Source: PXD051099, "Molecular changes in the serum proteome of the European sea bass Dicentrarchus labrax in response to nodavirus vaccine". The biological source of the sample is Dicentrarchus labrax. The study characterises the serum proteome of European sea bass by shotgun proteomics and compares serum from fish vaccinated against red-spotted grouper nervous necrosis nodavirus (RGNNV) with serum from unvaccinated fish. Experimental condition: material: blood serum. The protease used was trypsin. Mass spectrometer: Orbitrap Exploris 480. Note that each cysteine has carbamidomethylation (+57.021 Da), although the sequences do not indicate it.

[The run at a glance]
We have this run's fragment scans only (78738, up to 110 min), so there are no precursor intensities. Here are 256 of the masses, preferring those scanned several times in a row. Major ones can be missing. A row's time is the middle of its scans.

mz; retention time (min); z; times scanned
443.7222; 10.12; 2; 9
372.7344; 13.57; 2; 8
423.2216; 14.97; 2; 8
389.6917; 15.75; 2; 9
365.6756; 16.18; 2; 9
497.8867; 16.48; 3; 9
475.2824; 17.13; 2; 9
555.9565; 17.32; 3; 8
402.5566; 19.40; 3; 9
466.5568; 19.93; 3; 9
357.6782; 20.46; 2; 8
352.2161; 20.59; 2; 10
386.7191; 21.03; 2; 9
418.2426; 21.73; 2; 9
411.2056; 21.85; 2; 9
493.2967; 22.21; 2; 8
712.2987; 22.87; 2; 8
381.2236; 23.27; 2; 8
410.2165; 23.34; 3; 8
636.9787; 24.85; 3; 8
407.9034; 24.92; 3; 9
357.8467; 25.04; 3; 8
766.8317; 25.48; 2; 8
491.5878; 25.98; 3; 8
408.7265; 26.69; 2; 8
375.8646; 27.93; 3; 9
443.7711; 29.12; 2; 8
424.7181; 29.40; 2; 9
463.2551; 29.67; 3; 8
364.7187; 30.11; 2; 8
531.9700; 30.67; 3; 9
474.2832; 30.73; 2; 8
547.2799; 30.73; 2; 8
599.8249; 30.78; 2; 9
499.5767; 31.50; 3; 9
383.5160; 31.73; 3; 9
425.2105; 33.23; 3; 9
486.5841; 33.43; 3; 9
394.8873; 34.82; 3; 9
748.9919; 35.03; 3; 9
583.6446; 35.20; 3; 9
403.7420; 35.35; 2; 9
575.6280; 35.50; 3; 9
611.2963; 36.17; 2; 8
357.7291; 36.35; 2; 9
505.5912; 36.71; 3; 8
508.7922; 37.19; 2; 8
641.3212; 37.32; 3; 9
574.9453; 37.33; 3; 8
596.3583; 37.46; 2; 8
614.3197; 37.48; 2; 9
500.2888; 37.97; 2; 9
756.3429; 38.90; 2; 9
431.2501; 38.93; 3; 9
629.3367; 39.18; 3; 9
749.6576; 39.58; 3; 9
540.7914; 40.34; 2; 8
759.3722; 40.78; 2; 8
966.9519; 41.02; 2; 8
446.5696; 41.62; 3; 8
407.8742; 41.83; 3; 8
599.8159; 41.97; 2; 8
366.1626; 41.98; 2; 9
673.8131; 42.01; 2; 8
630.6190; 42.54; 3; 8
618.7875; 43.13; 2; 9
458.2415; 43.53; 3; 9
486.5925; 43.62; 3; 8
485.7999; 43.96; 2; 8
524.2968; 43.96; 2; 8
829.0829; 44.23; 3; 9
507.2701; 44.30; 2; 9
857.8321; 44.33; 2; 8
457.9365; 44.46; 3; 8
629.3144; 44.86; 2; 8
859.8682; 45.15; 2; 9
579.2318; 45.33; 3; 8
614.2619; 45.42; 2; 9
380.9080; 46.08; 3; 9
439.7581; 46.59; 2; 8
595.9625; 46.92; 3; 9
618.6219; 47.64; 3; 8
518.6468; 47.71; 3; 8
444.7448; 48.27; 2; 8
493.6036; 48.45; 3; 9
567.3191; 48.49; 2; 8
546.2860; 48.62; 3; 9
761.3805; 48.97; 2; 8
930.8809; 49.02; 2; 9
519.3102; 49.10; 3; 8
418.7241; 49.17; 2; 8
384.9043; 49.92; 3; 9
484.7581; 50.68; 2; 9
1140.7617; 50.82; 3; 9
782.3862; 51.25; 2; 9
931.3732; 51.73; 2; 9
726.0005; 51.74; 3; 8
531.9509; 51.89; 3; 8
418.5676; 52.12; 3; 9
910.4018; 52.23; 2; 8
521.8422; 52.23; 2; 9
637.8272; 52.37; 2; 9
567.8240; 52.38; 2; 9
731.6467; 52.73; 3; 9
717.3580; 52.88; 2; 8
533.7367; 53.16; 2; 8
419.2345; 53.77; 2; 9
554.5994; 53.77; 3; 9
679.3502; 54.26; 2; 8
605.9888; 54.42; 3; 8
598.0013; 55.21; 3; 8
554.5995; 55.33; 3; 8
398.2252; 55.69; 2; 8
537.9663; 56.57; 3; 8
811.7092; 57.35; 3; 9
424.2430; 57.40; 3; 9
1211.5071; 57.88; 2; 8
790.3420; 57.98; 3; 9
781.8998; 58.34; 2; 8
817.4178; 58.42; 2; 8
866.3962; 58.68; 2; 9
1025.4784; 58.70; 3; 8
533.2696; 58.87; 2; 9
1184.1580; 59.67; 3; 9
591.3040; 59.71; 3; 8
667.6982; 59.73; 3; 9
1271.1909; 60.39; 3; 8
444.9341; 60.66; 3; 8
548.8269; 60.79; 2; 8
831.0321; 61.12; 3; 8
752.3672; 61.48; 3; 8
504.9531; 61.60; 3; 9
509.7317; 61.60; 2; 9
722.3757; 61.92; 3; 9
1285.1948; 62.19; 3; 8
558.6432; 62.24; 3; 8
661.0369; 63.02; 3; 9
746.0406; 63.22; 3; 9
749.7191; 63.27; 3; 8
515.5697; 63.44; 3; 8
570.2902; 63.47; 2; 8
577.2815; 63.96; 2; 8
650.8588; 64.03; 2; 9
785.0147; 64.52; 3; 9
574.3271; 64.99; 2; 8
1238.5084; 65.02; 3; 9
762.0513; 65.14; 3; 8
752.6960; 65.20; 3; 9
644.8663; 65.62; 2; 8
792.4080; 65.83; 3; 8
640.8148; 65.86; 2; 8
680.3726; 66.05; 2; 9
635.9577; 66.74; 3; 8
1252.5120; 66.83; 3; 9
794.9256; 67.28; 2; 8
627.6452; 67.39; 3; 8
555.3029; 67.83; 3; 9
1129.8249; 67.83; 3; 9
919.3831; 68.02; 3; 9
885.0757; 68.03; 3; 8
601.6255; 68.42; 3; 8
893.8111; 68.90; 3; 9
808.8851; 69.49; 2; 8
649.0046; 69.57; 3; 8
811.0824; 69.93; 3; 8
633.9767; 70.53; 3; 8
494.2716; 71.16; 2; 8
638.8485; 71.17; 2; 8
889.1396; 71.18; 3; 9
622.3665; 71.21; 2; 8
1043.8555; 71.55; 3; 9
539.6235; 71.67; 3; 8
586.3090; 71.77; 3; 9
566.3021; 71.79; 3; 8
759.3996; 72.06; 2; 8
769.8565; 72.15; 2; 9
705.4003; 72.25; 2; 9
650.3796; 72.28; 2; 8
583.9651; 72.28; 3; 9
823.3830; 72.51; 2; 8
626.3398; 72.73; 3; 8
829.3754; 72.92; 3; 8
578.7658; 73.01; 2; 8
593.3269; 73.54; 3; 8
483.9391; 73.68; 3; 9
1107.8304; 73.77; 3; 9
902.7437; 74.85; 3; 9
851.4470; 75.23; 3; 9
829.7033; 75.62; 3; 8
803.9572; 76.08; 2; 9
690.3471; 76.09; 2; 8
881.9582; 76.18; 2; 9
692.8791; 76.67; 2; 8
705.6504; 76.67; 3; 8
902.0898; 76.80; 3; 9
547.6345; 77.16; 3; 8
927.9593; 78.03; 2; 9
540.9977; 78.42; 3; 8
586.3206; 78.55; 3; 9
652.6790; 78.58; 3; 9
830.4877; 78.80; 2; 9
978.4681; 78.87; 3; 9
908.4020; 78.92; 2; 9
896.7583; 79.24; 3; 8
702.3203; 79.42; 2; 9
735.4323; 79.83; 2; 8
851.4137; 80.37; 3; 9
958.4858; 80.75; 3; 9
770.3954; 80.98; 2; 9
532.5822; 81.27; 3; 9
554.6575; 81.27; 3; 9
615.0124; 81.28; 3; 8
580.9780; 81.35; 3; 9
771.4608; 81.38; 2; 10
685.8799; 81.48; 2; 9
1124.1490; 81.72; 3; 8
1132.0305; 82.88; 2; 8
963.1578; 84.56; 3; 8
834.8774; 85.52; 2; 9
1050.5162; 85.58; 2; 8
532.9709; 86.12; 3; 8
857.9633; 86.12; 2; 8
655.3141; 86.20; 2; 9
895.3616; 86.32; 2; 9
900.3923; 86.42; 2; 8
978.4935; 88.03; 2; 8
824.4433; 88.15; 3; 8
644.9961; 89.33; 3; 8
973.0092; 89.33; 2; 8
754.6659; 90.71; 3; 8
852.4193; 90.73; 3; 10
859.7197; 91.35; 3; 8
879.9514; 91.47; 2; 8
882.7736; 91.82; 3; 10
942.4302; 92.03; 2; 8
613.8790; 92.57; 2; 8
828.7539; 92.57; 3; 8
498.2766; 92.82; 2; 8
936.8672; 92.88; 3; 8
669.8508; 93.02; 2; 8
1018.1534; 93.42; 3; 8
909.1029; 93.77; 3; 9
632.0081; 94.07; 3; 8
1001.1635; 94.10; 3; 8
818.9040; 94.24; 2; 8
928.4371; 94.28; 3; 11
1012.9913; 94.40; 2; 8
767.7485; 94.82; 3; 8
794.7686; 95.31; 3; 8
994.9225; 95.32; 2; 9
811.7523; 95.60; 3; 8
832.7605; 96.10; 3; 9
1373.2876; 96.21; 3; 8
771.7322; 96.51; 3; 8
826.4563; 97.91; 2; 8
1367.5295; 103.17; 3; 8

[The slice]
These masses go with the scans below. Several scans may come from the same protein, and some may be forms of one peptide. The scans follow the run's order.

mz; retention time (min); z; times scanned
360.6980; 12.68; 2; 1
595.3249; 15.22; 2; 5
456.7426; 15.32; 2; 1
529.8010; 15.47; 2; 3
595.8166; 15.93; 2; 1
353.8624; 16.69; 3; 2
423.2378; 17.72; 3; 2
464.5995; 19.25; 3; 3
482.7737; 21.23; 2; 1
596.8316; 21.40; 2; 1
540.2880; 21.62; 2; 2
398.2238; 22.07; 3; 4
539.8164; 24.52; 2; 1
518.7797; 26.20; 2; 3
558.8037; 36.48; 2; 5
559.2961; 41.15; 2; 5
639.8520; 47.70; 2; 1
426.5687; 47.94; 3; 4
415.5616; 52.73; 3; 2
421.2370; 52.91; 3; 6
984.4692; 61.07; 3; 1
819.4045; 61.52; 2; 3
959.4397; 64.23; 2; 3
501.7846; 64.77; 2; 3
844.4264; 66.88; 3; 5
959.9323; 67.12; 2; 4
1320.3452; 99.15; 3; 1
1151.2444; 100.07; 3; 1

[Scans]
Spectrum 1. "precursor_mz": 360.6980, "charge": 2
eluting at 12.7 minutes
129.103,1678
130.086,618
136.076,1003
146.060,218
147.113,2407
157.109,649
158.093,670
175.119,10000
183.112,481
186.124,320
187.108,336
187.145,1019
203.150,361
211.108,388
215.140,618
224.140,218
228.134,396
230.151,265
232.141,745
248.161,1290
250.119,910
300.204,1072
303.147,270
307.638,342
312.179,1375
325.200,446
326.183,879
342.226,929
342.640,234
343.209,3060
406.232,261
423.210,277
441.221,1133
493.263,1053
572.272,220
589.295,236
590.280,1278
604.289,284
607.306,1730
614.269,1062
Candidate: LNSGTTK
Confidence in the match: 99%
From: Vitellogenin domain-containing protein (apobb.1, A0A8C4GX89)
Peak labels:
y1	147.11
y2	248.16
y4	406.23
y5	493.26
y6	607.31
b2	228.13
y1-H2O	129.10
y1-NH3	130.09
y2-H2O	230.15
y6-H2O	589.30
y6-NH3	590.28
b2-NH3	211.11

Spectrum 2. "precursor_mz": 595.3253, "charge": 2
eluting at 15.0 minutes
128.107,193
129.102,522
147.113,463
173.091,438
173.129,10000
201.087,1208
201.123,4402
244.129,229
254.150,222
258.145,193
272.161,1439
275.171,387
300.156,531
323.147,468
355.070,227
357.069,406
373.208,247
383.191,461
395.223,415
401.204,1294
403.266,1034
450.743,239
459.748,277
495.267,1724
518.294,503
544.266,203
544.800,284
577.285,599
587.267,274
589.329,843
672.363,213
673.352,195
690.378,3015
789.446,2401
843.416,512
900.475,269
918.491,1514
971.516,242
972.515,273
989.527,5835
Candidate: TVAEVTADKQK
Confidence in the match: 99%
From: Vitellogenin domain-containing protein (apobb.1, A0A8C4GX89)
Peak labels:
y1	147.11
y2	275.17
y3	403.27
y4	518.29
y5	589.33
y6	690.38
y7	789.45
y7++	395.22
y8	918.49
y8++	459.75
y9	989.53
y9++	495.27
y10++	544.80
b2	201.12
b3	272.16
b4	401.20
b7	672.36
y1-H2O	129.10
y2-NH3	258.15
y6-NH3	673.35
y8-H2O	900.48
y8-H2O++	450.74
y9-H2O	971.52
b3-H2O	254.15
b4-H2O	383.19
a2	173.13
a4	373.21
int(TA)	173.09
int(AE)	201.09
int(DK)	244.13
int(VAE)	300.16
y9-H2O isotope	972.52

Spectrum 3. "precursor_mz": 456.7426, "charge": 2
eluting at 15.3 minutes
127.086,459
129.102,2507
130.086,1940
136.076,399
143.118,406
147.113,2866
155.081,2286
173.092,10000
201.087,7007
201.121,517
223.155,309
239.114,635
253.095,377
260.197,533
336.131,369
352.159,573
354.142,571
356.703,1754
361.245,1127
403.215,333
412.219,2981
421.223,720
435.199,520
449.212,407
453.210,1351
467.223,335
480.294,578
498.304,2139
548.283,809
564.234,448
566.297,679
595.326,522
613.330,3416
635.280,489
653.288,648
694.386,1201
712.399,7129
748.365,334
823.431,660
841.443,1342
Candidate: AEVDHTLK
Confidence in the match: 99%
From: Vitellogenin domain-containing protein (apobb.1, A0A8C4GX89)
Peak labels:
y1	147.11
y2	260.20
y3	361.25
y4	498.30
y5	613.33
y6	712.40
y6++	356.70
y7	841.44
y7++	421.22
b2	201.09
b6	653.29
y1-H2O	129.10
y1-NH3	130.09
y4-H2O	480.29
y6-H2O	694.39
y7-H2O	823.43
y7-H2O++	412.22
b6-H2O	635.28
b7-H2O	748.37
a2	173.09
int(HT)	239.11
int(DH)	253.10
int(DHT-H2O)	336.13
int(VDH)	352.16
int(DHT)	354.14
int(VDHT)	453.21
int(DHTL)	467.22

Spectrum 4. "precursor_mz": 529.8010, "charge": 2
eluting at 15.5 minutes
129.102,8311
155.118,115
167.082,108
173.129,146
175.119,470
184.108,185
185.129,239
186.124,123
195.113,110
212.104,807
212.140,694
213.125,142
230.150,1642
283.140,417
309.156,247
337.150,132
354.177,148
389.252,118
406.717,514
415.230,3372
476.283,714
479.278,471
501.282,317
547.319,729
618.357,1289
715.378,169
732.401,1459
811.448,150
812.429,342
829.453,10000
Candidate: TKPNAASTLR
Confidence in the match: 99%
From: Vitellogenin domain-containing protein (apobb.1, A0A8C4GX89)
Peak labels:
y1	175.12
y3	389.25
y4	476.28
y5	547.32
y6	618.36
y7	732.40
y8	829.45
y8++	415.23
y9++	479.28
b2	230.15
y7-NH3	715.38
y8-H2O	811.45
y8-NH3	812.43
y8-NH3++	406.72
b2-H2O	212.14
b2-NH3	213.13
int(PN-CO)	184.11
int(PN)	212.10
int(PNA)	283.14
int(PNAA)	354.18

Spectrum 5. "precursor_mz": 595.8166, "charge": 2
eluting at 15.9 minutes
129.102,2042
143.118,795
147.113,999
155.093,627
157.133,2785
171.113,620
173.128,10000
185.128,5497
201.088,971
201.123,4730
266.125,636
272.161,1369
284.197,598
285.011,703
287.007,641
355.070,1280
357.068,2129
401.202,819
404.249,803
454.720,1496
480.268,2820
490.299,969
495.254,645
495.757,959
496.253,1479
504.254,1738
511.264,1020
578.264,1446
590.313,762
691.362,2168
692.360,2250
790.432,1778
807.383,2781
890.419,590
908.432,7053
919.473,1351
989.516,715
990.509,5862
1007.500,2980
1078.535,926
Compared with scan 2, this peptide measures about 0.98 Da heavier. Shared peaks include scan 2's b2, b3, b4 and y1. Shifted by that mass: that scan's y3 to 404.25, y5 to 590.31, y6 to 691.36, y7 to 790.43, y8 to 919.47.
Candidate: TVAEVTADKQ[Deamidated]K
Confidence in the match: 95%
From: Vitellogenin domain-containing protein (apobb.1, A0A8C4GX89)
Peak labels:
y1	147.11
y3	404.25
y5	590.31
y6	691.36
y7	790.43
y8	919.47
y9	990.51
y9++	495.76
b2	201.12
b3	272.16
b4	401.20
y1-H2O	129.10
a2	173.13

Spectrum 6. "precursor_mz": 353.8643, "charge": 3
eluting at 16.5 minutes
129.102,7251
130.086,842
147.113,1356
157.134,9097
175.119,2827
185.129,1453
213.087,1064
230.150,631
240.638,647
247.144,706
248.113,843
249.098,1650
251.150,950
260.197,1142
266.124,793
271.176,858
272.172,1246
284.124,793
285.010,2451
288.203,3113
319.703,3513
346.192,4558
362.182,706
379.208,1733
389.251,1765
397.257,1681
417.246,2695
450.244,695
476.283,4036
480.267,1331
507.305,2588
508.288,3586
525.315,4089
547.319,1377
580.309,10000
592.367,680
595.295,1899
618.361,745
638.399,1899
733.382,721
Relative to scan 4, this peptide measures about 0.98 Da heavier. Recurring here: that scan's b2, y1, y3, y4, y5 and y6. Shifted by that mass: scan 4's y7 to 733.38.
Candidate: TKPN[Deamidated]AASTLR
Confidence in the match: 98%
From: Vitellogenin domain-containing protein (apobb.1, A0A8C4GX89)
Peak labels:
y1	175.12
y2	288.20
y3	389.25
y4	476.28
y5	547.32
y6	618.36
y7	733.38
b2	230.15
y2-NH3	271.18

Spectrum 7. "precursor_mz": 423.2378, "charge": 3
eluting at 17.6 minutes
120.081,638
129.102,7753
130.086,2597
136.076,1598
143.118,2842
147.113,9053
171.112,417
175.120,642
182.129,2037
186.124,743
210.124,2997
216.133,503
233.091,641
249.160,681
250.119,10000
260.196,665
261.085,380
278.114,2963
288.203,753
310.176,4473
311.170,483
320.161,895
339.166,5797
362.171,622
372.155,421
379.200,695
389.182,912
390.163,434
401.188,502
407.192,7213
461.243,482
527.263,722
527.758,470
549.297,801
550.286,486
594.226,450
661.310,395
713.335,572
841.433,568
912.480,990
Against scan 3, this peptide measures about 355.22 Da heavier. Shared peaks include that scan's y1, y2 and y7.
Candidate: AVGKAEVDHTLK
Confidence in the match: 90%
From: Vitellogenin domain-containing protein (apobb.1, A0A8C4GX89)
Peak labels:
y1	147.11
y2	260.20
y7	841.43
y8	912.48
y10++	549.30
b2	171.11
y1-H2O	129.10
y1-NH3	130.09
b3-H2O	210.12
a2	143.12

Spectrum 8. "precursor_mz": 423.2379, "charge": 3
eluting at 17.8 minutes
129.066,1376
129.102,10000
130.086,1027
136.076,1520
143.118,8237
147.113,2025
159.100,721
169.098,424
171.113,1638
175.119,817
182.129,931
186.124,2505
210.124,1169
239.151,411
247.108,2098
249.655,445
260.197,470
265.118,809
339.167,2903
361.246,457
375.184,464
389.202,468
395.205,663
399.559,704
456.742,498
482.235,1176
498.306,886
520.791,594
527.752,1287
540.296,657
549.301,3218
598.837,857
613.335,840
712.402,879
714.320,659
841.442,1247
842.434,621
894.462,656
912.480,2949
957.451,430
Same precursor as scan 7 and at about the same time. Recurring here: scan 7's b2, y1, y2, y7, y8 and y10++.
Candidate: AVGKAEVDHTLK
Confidence in the match: 99%
From: Vitellogenin domain-containing protein (apobb.1, A0A8C4GX89)
Peak labels:
y1	147.11
y2	260.20
y3	361.25
y4	498.31
y4++	249.66
y5	613.34
y6	712.40
y7	841.44
y8	912.48
y8++	456.74
y9++	520.79
y10++	549.30
y11++	598.84
y11+++	399.56
b2	171.11
y1-H2O	129.10
y1-NH3	130.09
y8-H2O	894.46
y10-H2O++	540.30
b3-H2O	210.12
a2	143.12
int(GK)	186.12

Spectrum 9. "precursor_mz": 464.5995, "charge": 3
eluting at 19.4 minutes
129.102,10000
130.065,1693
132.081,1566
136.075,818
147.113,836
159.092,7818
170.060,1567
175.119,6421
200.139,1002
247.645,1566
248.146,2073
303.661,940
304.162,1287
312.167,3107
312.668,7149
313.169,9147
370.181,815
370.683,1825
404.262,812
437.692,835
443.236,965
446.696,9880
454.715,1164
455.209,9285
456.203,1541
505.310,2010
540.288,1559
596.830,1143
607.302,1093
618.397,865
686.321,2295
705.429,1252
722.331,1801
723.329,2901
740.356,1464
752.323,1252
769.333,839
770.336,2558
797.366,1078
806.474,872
Candidate: AKLDGTTSLTTKR
Confidence in the match: 90%
From: Vitellogenin domain-containing protein (apobb.1, A0A8C4GX89)
Peak labels:
y1	175.12
y3	404.26
y4	505.31
y5	618.40
y6	705.43
y7	806.47
y10++	540.29
y11++	596.83
b2	200.14

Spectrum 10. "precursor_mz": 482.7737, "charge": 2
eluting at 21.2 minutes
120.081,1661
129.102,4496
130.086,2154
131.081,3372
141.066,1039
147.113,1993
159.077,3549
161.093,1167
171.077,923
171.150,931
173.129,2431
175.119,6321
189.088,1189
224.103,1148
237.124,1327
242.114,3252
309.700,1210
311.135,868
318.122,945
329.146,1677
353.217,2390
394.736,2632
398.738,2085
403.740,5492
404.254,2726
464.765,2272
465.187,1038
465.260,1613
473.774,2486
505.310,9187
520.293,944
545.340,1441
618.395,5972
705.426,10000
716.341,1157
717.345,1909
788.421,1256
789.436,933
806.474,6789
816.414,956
Relative to scan 9, this peptide measures about 427.24 Da lighter. Recurring here: that scan's y1, y4, y5, y6 and y7.
Candidate: GTTSLTTKR
Confidence in the match: 99%
From: Vitellogenin domain-containing protein (apobb.1, A0A8C4GX89)
Peak labels:
y1	175.12
y4	505.31
y5	618.40
y5++	309.70
y6	705.43
y6++	353.22
y7	806.47
y7++	403.74
b2	159.08
y7-H2O++	394.74
b2-H2O	141.07
b3-H2O	242.11
b4-H2O	329.15
a2	131.08
p-H2O++	473.77
int(TS-CO)	161.09
int(TS-H2O)	171.08
int(TS)	189.09

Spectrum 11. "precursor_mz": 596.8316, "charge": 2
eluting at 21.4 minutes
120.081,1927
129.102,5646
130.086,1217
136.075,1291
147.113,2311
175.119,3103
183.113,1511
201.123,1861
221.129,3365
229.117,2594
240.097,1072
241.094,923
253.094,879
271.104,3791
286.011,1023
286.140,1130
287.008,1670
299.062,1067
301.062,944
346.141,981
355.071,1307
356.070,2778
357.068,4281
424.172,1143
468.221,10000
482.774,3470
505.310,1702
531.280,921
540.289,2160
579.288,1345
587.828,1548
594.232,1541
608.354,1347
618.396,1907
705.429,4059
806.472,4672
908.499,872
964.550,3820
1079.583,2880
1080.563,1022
Compared with scan 9, this peptide measures about 199.13 Da lighter. Shared peaks include that scan's y1, y4, y5, y6, y7 and y10++.
Candidate: LDGTTSLTTKR
Confidence in the match: 99%
From: Vitellogenin domain-containing protein (apobb.1, A0A8C4GX89)
Peak labels:
y1	175.12
y4	505.31
y5	618.40
y6	705.43
y7	806.47
y9	964.55
y9++	482.77
y10	1079.58
y10++	540.29
b2	229.12
b3	286.14
y10-H2O++	531.28
a2	201.12
p-H2O++	587.83

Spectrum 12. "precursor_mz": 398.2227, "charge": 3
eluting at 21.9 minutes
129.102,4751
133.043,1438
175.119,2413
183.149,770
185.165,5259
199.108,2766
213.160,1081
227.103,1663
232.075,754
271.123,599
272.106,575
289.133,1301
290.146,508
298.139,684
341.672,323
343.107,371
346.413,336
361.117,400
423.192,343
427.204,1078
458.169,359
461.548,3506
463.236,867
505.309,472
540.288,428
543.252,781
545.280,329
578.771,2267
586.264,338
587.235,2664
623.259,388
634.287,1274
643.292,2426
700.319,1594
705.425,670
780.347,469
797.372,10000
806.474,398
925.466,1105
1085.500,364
Same neutral mass as scan 11, in a different charge state. Recurring here: scan 11's y1, y4, y6, y7 and y10++.
Candidate: LDGTTSLTTKR
Confidence in the match: 90%
From: Vitellogenin domain-containing protein (apobb.1, A0A8C4GX89)
Peak labels:
y1	175.12
y4	505.31
y6	705.43
y7	806.47
y10++	540.29

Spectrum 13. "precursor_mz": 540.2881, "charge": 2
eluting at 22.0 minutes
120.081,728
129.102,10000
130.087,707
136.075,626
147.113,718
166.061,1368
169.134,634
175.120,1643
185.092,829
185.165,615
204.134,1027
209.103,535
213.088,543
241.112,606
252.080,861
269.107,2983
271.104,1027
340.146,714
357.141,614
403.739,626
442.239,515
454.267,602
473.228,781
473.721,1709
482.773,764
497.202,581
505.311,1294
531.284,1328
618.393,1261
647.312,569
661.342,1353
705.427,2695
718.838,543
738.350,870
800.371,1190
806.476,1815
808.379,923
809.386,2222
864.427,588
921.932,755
Against scan 12, the neutral mass is about 113.08 Da lighter. The peaks in common include that scan's y1, y4, y6 and y7.
Candidate: DGTTSLTTKR
Confidence in the match: 99%
From: Vitellogenin domain-containing protein (apobb.1, A0A8C4GX89)
Peak labels:
y1	175.12
y4	505.31
y5	618.39
y6	705.43
y7	806.48
y7++	403.74
y8++	454.27
y9++	482.77
b4-H2O	357.14
p-H2O++	531.28

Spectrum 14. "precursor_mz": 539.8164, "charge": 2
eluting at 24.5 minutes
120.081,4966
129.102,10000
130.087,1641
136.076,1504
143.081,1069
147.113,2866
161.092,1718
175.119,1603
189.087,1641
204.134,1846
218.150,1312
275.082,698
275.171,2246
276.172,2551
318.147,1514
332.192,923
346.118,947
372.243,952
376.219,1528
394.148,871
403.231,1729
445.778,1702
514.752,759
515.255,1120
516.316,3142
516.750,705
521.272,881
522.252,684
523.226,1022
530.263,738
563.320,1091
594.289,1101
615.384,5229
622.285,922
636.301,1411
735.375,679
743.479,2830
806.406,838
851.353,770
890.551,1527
Candidate: STFKVIANAK
Confidence in the match: 99%
From: Vitellogenin domain-containing protein (apobb.1, A0A8C4GX89)
Peak labels:
y1	147.11
y2	218.15
y3	332.19
y4	403.23
y5	516.32
y6	615.38
y7	743.48
y7++	372.24
y8	890.55
y8++	445.78
b2	189.09
b5	563.32
y1-H2O	129.10
y1-NH3	130.09
b3-H2O	318.15
a2	161.09
int(FK)	276.17
imm. F	120.08
Likely interfering peptide: CNAVATAMDK/2 at m/z 540.74, with b2 275.08, b3 346.12, y6 636.30, y7 735.38, y8 806.41

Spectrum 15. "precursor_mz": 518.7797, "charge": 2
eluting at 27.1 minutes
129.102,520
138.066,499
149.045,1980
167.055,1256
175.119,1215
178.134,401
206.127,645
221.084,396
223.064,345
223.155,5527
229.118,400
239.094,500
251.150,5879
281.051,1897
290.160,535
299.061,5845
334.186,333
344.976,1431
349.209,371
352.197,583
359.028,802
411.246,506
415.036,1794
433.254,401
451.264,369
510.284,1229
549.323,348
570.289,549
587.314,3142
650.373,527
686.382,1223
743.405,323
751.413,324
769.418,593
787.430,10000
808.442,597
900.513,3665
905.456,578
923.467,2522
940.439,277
Compared with scan 12, this peptide measures about 156.10 Da lighter. Moved by the same mass: scan 12's y4 to 349.21 (y3 here), y6 to 549.32 (y5 here), y7 to 650.37 (y6 here).
Candidate: LDGTTSLTTK
Confidence in the match: 90%
From: Vitellogenin domain-containing protein (apobb.1, A0A8C4GX89)
Peak labels:
y3	349.21
y5	549.32
y6	650.37
y7	751.41
y8	808.44
y9	923.47
b2	229.12
y1-H2O	129.10
y9-H2O	905.46
Likely interfering peptide: HLTVPVSER/2 at m/z 519.29, with y1 175.12, b2 251.15, b3 352.20, b4 451.26, y5 587.31, y6 686.38, y7 787.43, y8 900.51

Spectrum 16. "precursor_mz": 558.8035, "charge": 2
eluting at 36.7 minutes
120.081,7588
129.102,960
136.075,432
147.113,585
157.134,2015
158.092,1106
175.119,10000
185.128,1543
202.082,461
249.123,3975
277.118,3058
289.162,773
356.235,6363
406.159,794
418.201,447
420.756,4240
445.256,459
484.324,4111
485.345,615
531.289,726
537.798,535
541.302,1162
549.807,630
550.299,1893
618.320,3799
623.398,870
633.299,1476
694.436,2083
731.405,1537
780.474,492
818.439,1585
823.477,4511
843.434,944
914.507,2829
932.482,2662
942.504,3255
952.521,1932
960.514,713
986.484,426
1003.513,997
Candidate: LANSLSLENR
Confidence in the match: 99%
From: Vitellogenin domain-containing protein (apobb.1, A0A8C4GX89)
Peak labels:
y1	175.12
y2	289.16
y3	418.20
y4	531.29
y5	618.32
y6	731.41
y7	818.44
y8	932.48
y9	1003.51
b2	185.13
y1-NH3	158.09
y9-NH3	986.48
a2	157.13

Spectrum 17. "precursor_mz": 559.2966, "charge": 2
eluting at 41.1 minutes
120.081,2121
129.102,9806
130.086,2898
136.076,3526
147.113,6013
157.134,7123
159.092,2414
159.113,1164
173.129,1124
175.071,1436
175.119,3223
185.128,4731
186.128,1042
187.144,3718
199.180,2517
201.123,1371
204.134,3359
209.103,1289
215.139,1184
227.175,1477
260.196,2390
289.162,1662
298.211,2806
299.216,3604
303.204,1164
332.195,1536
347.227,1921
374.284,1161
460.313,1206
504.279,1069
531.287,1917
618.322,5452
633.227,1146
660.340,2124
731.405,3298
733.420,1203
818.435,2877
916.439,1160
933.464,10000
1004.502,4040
Compared with scan 16, this peptide measures about 0.99 Da heavier. Shared peaks include that scan's b2, y1, y2, y4, y5, y6 and y7. Shifted by that mass: that scan's y8 to 933.46, y9 to 1004.50.
Candidate: LAN[Deamidated]SLSLENR
Confidence in the match: 99%
From: Vitellogenin domain-containing protein (apobb.1, A0A8C4GX89)
Peak labels:
y1	175.12
y2	289.16
y4	531.29
y5	618.32
y6	731.41
y7	818.44
y8	933.46
y9	1004.50
b2	185.13
y8-NH3	916.44
a2	157.13
int(SL-CO)	173.13
int(SL)	201.12

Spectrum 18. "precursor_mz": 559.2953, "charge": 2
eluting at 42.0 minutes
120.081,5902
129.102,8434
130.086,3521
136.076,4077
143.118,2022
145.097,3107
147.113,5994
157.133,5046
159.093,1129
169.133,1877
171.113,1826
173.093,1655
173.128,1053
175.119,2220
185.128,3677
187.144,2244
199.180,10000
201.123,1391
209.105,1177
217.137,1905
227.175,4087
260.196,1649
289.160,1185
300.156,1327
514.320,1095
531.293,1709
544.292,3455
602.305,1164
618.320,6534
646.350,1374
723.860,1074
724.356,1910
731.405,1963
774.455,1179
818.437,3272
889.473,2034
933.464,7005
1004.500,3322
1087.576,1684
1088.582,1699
The same precursor as scan 17. The peaks in common include that scan's y1, y2, y4, y5, y6, y7, y8 and y9.
Candidate: LAN[Deamidated]SLSLENR
Confidence in the match: 99%
From: Vitellogenin domain-containing protein (apobb.1, A0A8C4GX89)
Peak labels:
y1	175.12
y2	289.16
y4	531.29
y5	618.32
y6	731.41
y7	818.44
y8	933.46
y9	1004.50
b2	185.13
b3	300.16
a2	157.13

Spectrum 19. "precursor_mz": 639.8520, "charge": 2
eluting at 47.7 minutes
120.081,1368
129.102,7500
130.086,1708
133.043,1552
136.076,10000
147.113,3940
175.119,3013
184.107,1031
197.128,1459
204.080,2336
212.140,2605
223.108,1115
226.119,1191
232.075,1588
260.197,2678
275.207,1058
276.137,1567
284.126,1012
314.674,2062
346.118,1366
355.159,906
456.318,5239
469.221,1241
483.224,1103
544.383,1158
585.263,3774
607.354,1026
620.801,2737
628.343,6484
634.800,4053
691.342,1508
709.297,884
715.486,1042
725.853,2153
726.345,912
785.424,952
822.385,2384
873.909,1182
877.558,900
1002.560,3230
Candidate: M[Oxidation]KGDFNIPVIK selected as M+1
Confidence in the match: 99%
From: Vitellogenin domain-containing protein (apobb.1, A0A8C4GX89)
Peak labels:
y1	147.11
y2	260.20
y4	456.32
y9	1002.56
b2	276.14
b6	709.30
b7	822.39
y1-H2O	129.10
y1-NH3	130.09
b2-CH4SO	212.14
p-CH4SO++	607.35
imm. F	120.08

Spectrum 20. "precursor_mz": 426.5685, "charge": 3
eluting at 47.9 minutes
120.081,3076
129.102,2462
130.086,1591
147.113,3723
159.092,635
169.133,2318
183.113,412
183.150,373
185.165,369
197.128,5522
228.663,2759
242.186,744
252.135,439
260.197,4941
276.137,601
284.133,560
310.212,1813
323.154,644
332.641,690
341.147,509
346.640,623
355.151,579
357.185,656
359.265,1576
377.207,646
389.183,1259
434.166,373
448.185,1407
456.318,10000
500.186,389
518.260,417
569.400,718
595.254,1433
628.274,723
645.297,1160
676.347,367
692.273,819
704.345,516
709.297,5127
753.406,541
Candidate: M[Oxidation]KGDFNIPVIK
Confidence in the match: 99%
From: Vitellogenin domain-containing protein (apobb.1, A0A8C4GX89)
Peak labels:
y1	147.11
y2	260.20
y3	359.27
y4	456.32
y4++	228.66
y5	569.40
b2	276.14
b4	448.19
b5	595.25
b6	709.30
b6++	355.15
y1-H2O	129.10
y1-NH3	130.09
y2-H2O	242.19
b6-CH4SO	645.30
b6-NH3	692.27
b6-NH3++	346.64
int(PV-CO)	169.13
int(PV)	197.13
int(IPV)	310.21
int(GDFN)	434.17
imm. F	120.08

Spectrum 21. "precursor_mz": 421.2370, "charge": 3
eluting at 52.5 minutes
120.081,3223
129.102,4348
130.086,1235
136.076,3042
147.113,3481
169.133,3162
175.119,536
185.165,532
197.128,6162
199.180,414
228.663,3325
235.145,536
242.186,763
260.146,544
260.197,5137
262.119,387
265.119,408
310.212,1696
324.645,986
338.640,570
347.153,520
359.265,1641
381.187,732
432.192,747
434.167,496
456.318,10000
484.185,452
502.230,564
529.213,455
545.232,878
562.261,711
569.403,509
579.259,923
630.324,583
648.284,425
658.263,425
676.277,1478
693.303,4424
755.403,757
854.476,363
Compared with scan 20, this peptide measures about 15.99 Da lighter. The peaks in common include scan 20's y1, y2, y3, y4, y4++ and y5. Shifted by that mass, divided by the ion's charge: scan 20's b2 to 260.15, b4 to 432.19, b5 to 579.26, b6 to 693.30, b6++ to 347.15.
Candidate: MKGDFNIPVIK
Confidence in the match: 99%
From: Vitellogenin domain-containing protein (apobb.1, A0A8C4GX89)
Peak labels:
y1	147.11
y2	260.20
y3	359.27
y4	456.32
y4++	228.66
y5	569.40
b2	260.15
b4	432.19
b5	579.26
b6	693.30
b6++	347.15
y1-H2O	129.10
y1-NH3	130.09
y2-H2O	242.19
b6-NH3	676.28
b6-NH3++	338.64
int(PV-CO)	169.13
int(PV)	197.13
int(FN)	262.12
int(IPV)	310.21
int(GDFN)	434.17
imm. F	120.08

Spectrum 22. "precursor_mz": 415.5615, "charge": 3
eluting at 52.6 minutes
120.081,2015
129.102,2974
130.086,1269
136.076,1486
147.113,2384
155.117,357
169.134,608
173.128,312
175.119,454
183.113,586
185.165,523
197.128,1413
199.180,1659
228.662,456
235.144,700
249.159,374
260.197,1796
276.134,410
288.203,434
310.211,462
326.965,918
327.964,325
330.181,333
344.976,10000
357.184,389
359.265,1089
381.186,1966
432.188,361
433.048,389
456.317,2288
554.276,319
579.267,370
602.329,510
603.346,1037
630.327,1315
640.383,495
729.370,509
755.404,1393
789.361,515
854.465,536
Compared with scan 21, this peptide measures about 17.03 Da lighter. The peaks in common include scan 21's b4, y1, y2, y3, y4 and y4++.
Candidate: MKGDFN[Ammonia-loss]IPVIK
Confidence in the match: 70%
Not ruled out: none of these (confidence 30%)
From: Vitellogenin domain-containing protein (apobb.1, A0A8C4GX89), if the peptide is right
Peak labels:
y1	147.11
y2	260.20
y3	359.27
y4	456.32
y4++	228.66
b4	432.19
b7	789.36
y1-H2O	129.10
y1-NH3	130.09
int(IPV)	310.21
imm. F	120.08

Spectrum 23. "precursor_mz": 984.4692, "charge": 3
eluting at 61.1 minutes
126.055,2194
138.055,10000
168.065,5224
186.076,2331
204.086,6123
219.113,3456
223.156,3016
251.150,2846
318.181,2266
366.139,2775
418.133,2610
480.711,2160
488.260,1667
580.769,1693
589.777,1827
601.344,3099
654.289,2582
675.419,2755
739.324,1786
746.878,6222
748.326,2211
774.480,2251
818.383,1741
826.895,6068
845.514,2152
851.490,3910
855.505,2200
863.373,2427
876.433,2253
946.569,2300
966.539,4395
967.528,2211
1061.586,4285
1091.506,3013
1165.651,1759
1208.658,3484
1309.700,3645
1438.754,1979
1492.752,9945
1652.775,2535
Candidate: HIEGTHDSTISM[Oxidation]STETFDTAVSVATVAK
Confidence in the match: 90%
From: Vitellogenin domain-containing protein (apobb.1, A0A8C4GX89)
Peak labels:
y7	675.42
y8	774.48
y9	845.51
y10	946.57
y11	1061.59
y12	1208.66
y13	1309.70
y14	1438.75
b2	251.15
b4++	219.11
b10	1091.51
b11++	589.78
b9-H2O++	480.71
b11-H2O++	580.77
b12-H2O++	654.29
b14-H2O++	748.33
b16-H2O++	863.37
a2	223.16

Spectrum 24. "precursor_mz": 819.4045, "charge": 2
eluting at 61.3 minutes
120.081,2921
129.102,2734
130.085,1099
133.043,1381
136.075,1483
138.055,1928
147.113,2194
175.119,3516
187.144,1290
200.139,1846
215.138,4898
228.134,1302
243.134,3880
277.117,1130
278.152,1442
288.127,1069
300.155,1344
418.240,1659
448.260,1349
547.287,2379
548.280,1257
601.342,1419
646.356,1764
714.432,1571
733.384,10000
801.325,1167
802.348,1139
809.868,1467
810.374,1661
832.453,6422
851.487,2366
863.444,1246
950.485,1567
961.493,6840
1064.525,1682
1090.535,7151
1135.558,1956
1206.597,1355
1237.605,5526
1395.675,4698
Candidate: LEGTFEEVSVEAATR
Confidence in the match: 99%
From: Vitellogenin domain-containing protein (apobb.1, A0A8C4GX89)
Peak labels:
y1	175.12
y4	418.24
y5	547.29
y6	646.36
y7	733.38
y8	832.45
y9	961.49
y10	1090.54
y11	1237.61
y13	1395.68
b2	243.13
b3	300.16
a2	215.14
int(FE)	277.12
imm. F	120.08
Likely interfering peptide: ITGCAANSGMNIAVMK/2 at m/z 819.40, with y1 147.11, y2 278.15, y4 448.26, y8 863.44, y9 950.49, y10 1064.53, y11 1135.56, y12 1206.60

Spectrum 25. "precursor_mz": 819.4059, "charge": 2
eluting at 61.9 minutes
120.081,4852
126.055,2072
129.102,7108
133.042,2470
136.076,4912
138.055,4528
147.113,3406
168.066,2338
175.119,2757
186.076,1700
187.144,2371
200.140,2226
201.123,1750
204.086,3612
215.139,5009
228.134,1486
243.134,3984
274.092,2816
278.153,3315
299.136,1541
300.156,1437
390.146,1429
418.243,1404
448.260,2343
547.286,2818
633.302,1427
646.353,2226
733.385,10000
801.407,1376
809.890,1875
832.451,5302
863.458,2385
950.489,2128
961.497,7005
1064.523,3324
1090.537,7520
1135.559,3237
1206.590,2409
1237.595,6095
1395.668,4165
The same precursor as scan 24. Recurring here: scan 24's y5, y6, y7, y8, y9, y10, y11 and y13.
Candidate: LEGTFEEVSVEAATR
Confidence in the match: 99%
From: Vitellogenin domain-containing protein (apobb.1, A0A8C4GX89)
Peak labels:
y1	175.12
y4	418.24
y5	547.29
y6	646.35
y7	733.39
y8	832.45
y9	961.50
y10	1090.54
y11	1237.60
y13	1395.67
b2	243.13
b3	300.16
a2	215.14
imm. F	120.08

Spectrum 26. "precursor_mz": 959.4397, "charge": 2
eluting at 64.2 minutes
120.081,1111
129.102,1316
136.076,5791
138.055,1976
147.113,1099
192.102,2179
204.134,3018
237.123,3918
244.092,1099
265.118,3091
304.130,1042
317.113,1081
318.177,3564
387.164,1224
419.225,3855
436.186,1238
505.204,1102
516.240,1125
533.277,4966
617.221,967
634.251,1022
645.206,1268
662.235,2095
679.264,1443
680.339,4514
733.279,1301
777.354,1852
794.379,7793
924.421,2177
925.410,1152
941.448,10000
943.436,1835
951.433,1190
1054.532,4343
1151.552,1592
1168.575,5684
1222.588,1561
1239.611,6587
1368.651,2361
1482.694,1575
Candidate: YTGNNEANLFNFNTNGK
Confidence in the match: 99%
From: Vitellogenin domain-containing protein (apobb.1, A0A8C4GX89)
Peak labels:
y1	147.11
y2	204.13
y3	318.18
y4	419.23
y6	680.34
y7	794.38
y8	941.45
y9	1054.53
y10	1168.58
y11	1239.61
y12	1368.65
y13	1482.69
b2	265.12
b4	436.19
b6	679.26
y1-H2O	129.10
y5-NH3	516.24
y7-NH3	777.35
y8-NH3	924.42
y10-NH3	1151.55
y11-NH3	1222.59
b3-H2O	304.13
b6-NH3	662.24
b7-NH3	733.28
a2	237.12
int(NE)	244.09
int(TGNN)	387.16
imm. F	120.08
imm. Y	136.08

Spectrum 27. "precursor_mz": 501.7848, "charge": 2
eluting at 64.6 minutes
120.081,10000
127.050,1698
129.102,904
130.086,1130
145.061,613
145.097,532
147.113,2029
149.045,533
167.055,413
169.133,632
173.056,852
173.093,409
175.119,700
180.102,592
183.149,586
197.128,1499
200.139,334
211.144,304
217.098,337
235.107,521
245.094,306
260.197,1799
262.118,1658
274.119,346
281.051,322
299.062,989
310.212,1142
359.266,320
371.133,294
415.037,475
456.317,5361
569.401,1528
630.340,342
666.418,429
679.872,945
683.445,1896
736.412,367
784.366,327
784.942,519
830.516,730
Against scan 21, the neutral mass is about 259.13 Da lighter. Recurring here: scan 21's y1, y2, y3, y4 and y5. Moved by the same mass: that scan's b4 to 173.06 (b2 here).
Candidate: GDFNIPVIK
Confidence in the match: 99%
From: Vitellogenin domain-containing protein (apobb.1, A0A8C4GX89)
Peak labels:
y1	147.11
y2	260.20
y3	359.27
y4	456.32
y5	569.40
y6	683.45
y7	830.52
b2	173.06
y1-H2O	129.10
y1-NH3	130.09
y6-NH3	666.42
a2	145.06
int(PV-CO)	169.13
int(IP-CO)	183.15
int(PV)	197.13
int(IP)	211.14
int(FN)	262.12
int(IPV)	310.21
imm. F	120.08

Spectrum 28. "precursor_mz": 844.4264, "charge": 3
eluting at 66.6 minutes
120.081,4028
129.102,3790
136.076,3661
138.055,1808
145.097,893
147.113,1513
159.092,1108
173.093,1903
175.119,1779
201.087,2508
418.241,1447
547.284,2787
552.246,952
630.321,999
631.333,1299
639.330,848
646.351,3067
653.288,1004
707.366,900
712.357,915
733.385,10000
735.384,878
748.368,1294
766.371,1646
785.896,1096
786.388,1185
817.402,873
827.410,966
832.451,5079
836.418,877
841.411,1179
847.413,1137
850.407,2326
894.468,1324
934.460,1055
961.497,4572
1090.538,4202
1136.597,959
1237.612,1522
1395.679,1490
Relative to scan 25, the neutral mass is about 893.46 Da heavier. The peaks in common include that scan's y5, y6, y7, y8, y9, y10, y11 and y13. Moved by the same mass: scan 25's b2 to 1136.60 (b10 here).
Candidate: AEVDHTLKLEGTFEEVSVEAATR
Confidence in the match: 99%
From: Vitellogenin domain-containing protein (apobb.1, A0A8C4GX89)
Peak labels:
y1	175.12
y4	418.24
y5	547.28
y6	646.35
y7	733.39
y8	832.45
y9	961.50
y10	1090.54
y11	1237.61
y13	1395.68
b2	201.09
b5	552.25
b6	653.29
b7	766.37
b8	894.47
b10	1136.60
b14++	785.90
b15++	850.41
b7-H2O	748.37
b12-NH3++	639.33
b13-H2O++	712.36
b15-H2O++	841.41
b17-H2O++	934.46
a2	173.09
imm. F	120.08

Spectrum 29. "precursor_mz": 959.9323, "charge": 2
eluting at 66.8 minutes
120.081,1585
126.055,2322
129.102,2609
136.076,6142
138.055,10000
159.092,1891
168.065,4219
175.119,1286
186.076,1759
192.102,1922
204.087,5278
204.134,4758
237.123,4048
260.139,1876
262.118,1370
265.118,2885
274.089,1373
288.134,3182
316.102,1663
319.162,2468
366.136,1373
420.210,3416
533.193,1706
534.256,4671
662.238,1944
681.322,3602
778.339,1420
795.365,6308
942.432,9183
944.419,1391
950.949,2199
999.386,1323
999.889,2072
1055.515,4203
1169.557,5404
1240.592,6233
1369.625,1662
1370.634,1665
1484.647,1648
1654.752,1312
Relative to scan 26, this peptide measures about 0.99 Da heavier. The peaks in common include that scan's b2 and y2. Shifted by that mass: that scan's y3 to 319.16, y4 to 420.21, y6 to 681.32, y7 to 795.37, y8 to 942.43.
Candidate: YTGNNEANLFNFNTN[Deamidated]GK
Confidence in the match: 99%
From: Vitellogenin domain-containing protein (apobb.1, A0A8C4GX89)
Peak labels:
y2	204.13
y3	319.16
y4	420.21
y5	534.26
y6	681.32
y7	795.37
y8	942.43
y9	1055.52
y10	1169.56
y11	1240.59
y12	1369.63
y15	1654.75
b2	265.12
y1-H2O	129.10
y7-NH3	778.34
b5-NH3	533.19
b6-NH3	662.24
a2	237.12
int(FN)	262.12
imm. F	120.08
imm. Y	136.08
y12 isotope	1370.63

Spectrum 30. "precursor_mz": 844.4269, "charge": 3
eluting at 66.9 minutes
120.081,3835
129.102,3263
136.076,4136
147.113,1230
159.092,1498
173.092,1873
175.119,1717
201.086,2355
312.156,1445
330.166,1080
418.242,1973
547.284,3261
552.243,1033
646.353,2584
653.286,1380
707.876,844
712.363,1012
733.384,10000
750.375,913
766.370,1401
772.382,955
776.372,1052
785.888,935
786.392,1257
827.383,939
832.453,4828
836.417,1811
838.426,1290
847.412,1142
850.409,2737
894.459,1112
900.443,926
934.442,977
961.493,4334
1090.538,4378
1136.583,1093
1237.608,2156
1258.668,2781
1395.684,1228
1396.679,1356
Same precursor as scan 28 and at about the same time. Shared peaks include that scan's y5, y6, y7, y8, y9, y10, y11 and y13.
Candidate: AEVDHTLKLEGTFEEVSVEAATR
Confidence in the match: 99%
From: Vitellogenin domain-containing protein (apobb.1, A0A8C4GX89)
Peak labels:
y1	175.12
y4	418.24
y5	547.28
y6	646.35
y7	733.38
y8	832.45
y9	961.49
y10	1090.54
y11	1237.61
y13	1395.68
b2	201.09
b5	552.24
b6	653.29
b7	766.37
b8	894.46
b10	1136.58
b14++	785.89
b15++	850.41
b13-H2O++	712.36
b17-H2O++	934.44
a2	173.09
p-H2O+++	838.43
imm. F	120.08
b14++ isotope	786.39
y13 isotope	1396.68

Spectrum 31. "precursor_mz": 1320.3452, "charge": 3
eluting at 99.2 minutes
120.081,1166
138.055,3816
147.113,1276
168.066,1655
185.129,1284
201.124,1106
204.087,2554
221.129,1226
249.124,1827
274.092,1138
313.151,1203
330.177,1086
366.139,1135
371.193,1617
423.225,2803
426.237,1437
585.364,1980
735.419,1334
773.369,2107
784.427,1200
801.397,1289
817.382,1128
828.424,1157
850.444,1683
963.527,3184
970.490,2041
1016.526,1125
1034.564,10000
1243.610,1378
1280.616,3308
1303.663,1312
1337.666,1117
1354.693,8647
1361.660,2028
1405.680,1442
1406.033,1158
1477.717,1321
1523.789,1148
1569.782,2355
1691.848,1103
Candidate: HIAQATIDLAPTSSLTADIEIDISQPSSLGEFTIFEK
Confidence in the match: 90%
From: Vitellogenin domain-containing protein (apobb.1, A0A8C4GX89)
Peak labels:
y1	147.11
y3	423.23
y6	784.43
y8	970.49
y12	1354.69
y14	1569.78
b7	735.42
b8	850.44
b9	963.53
b10	1034.56
b30++	1523.79
y12-NH3	1337.67
b20-NH3++	1016.53
int(IA)	185.13
int(SL)	201.12
int(FT-CO)	221.13
int(FT)	249.12
int(SQP)	313.15
int(ISQP)	426.24
imm. F	120.08

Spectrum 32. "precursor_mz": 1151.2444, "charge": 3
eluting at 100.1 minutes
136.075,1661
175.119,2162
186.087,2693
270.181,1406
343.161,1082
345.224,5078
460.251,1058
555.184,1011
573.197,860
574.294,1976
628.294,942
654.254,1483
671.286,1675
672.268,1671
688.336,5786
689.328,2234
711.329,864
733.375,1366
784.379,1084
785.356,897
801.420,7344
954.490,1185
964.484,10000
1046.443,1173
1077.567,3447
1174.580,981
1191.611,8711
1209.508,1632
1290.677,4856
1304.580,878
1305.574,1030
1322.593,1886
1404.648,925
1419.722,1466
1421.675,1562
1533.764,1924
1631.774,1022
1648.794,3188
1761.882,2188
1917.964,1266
Candidate: ANMDGTVLEDYLVLGVLDNEVNLYLNNDGLR
Confidence in the match: 99%
From: Vitellogenin domain-containing protein (apobb.1, A0A8C4GX89)
Peak labels:
y1	175.12
y3	345.22
y4	460.25
y5	574.29
y6	688.34
y7	801.42
y8	964.48
y9	1077.57
y10	1191.61
y11	1290.68
y12	1419.72
y13	1533.76
y14	1648.79
y15	1761.88
y17	1917.96
b2	186.09
b10	1046.44
b11	1209.51
b12	1322.59
y10-NH3	1174.58
y14-NH3	1631.77
b6-NH3	573.20
b7-H2O	671.29
b7-NH3	672.27
b8-NH3	785.36
b12-H2O	1304.58
b12-NH3	1305.57
int(VLG)	270.18
int(LDN)	343.16
imm. Y	136.08

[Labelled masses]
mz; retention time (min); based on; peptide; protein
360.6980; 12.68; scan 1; LNSGTTK; apobb.1
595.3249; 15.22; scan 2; TVAEVTADKQK; apobb.1
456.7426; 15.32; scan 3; AEVDHTLK; apobb.1
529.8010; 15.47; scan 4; TKPNAASTLR; apobb.1
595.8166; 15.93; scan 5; TVAEVTADKQ[Deamidated]K; apobb.1
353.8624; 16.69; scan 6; TKPN[Deamidated]AASTLR; apobb.1
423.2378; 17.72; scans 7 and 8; AVGKAEVDHTLK; apobb.1
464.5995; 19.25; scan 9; AKLDGTTSLTTKR; apobb.1
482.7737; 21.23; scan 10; GTTSLTTKR; apobb.1
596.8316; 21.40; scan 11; LDGTTSLTTKR; apobb.1
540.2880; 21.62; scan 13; DGTTSLTTKR; apobb.1
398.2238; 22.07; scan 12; LDGTTSLTTKR; apobb.1
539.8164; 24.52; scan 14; STFKVIANAK; apobb.1
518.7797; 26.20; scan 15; LDGTTSLTTK; apobb.1
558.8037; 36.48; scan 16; LANSLSLENR; apobb.1
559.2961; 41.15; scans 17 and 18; LAN[Deamidated]SLSLENR; apobb.1
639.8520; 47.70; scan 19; M[Oxidation]KGDFNIPVIK selected as M+1; apobb.1
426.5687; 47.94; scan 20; M[Oxidation]KGDFNIPVIK; apobb.1
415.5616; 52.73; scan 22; MKGDFN[Ammonia-loss]IPVIK (uncertain); apobb.1, if the peptide is right
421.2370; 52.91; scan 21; MKGDFNIPVIK; apobb.1
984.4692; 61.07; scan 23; HIEGTHDSTISM[Oxidation]STETFDTAVSVATVAK; apobb.1
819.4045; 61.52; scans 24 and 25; LEGTFEEVSVEAATR; apobb.1
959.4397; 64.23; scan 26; YTGNNEANLFNFNTNGK; apobb.1
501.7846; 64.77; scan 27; GDFNIPVIK; apobb.1
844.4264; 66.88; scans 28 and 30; AEVDHTLKLEGTFEEVSVEAATR; apobb.1
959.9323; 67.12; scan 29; YTGNNEANLFNFNTN[Deamidated]GK; apobb.1
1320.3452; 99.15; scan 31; HIAQATIDLAPTSSLTADIEIDISQPSSLGEFTIFEK; apobb.1
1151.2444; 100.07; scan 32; ANMDGTVLEDYLVLGVLDNEVNLYLNNDGLR; apobb.1

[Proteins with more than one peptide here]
- Scans 1, 2, 3, 4, 5, 6, 7, 8, 9, 10, 11, 12, 13, 14, 15, 16, 17, 18, 19, 20, 21, 23, 24, 25, 26, 27, 28, 29, 30, 31 and 32: 20 peptides of Vitellogenin domain-containing protein (apobb.1, A0A8C4GX89). These scans cover residues 3064-3076, 3080-3117, 3137-3232 and 3257-3321 of its 3807 residues. Scan 22 may belong here too.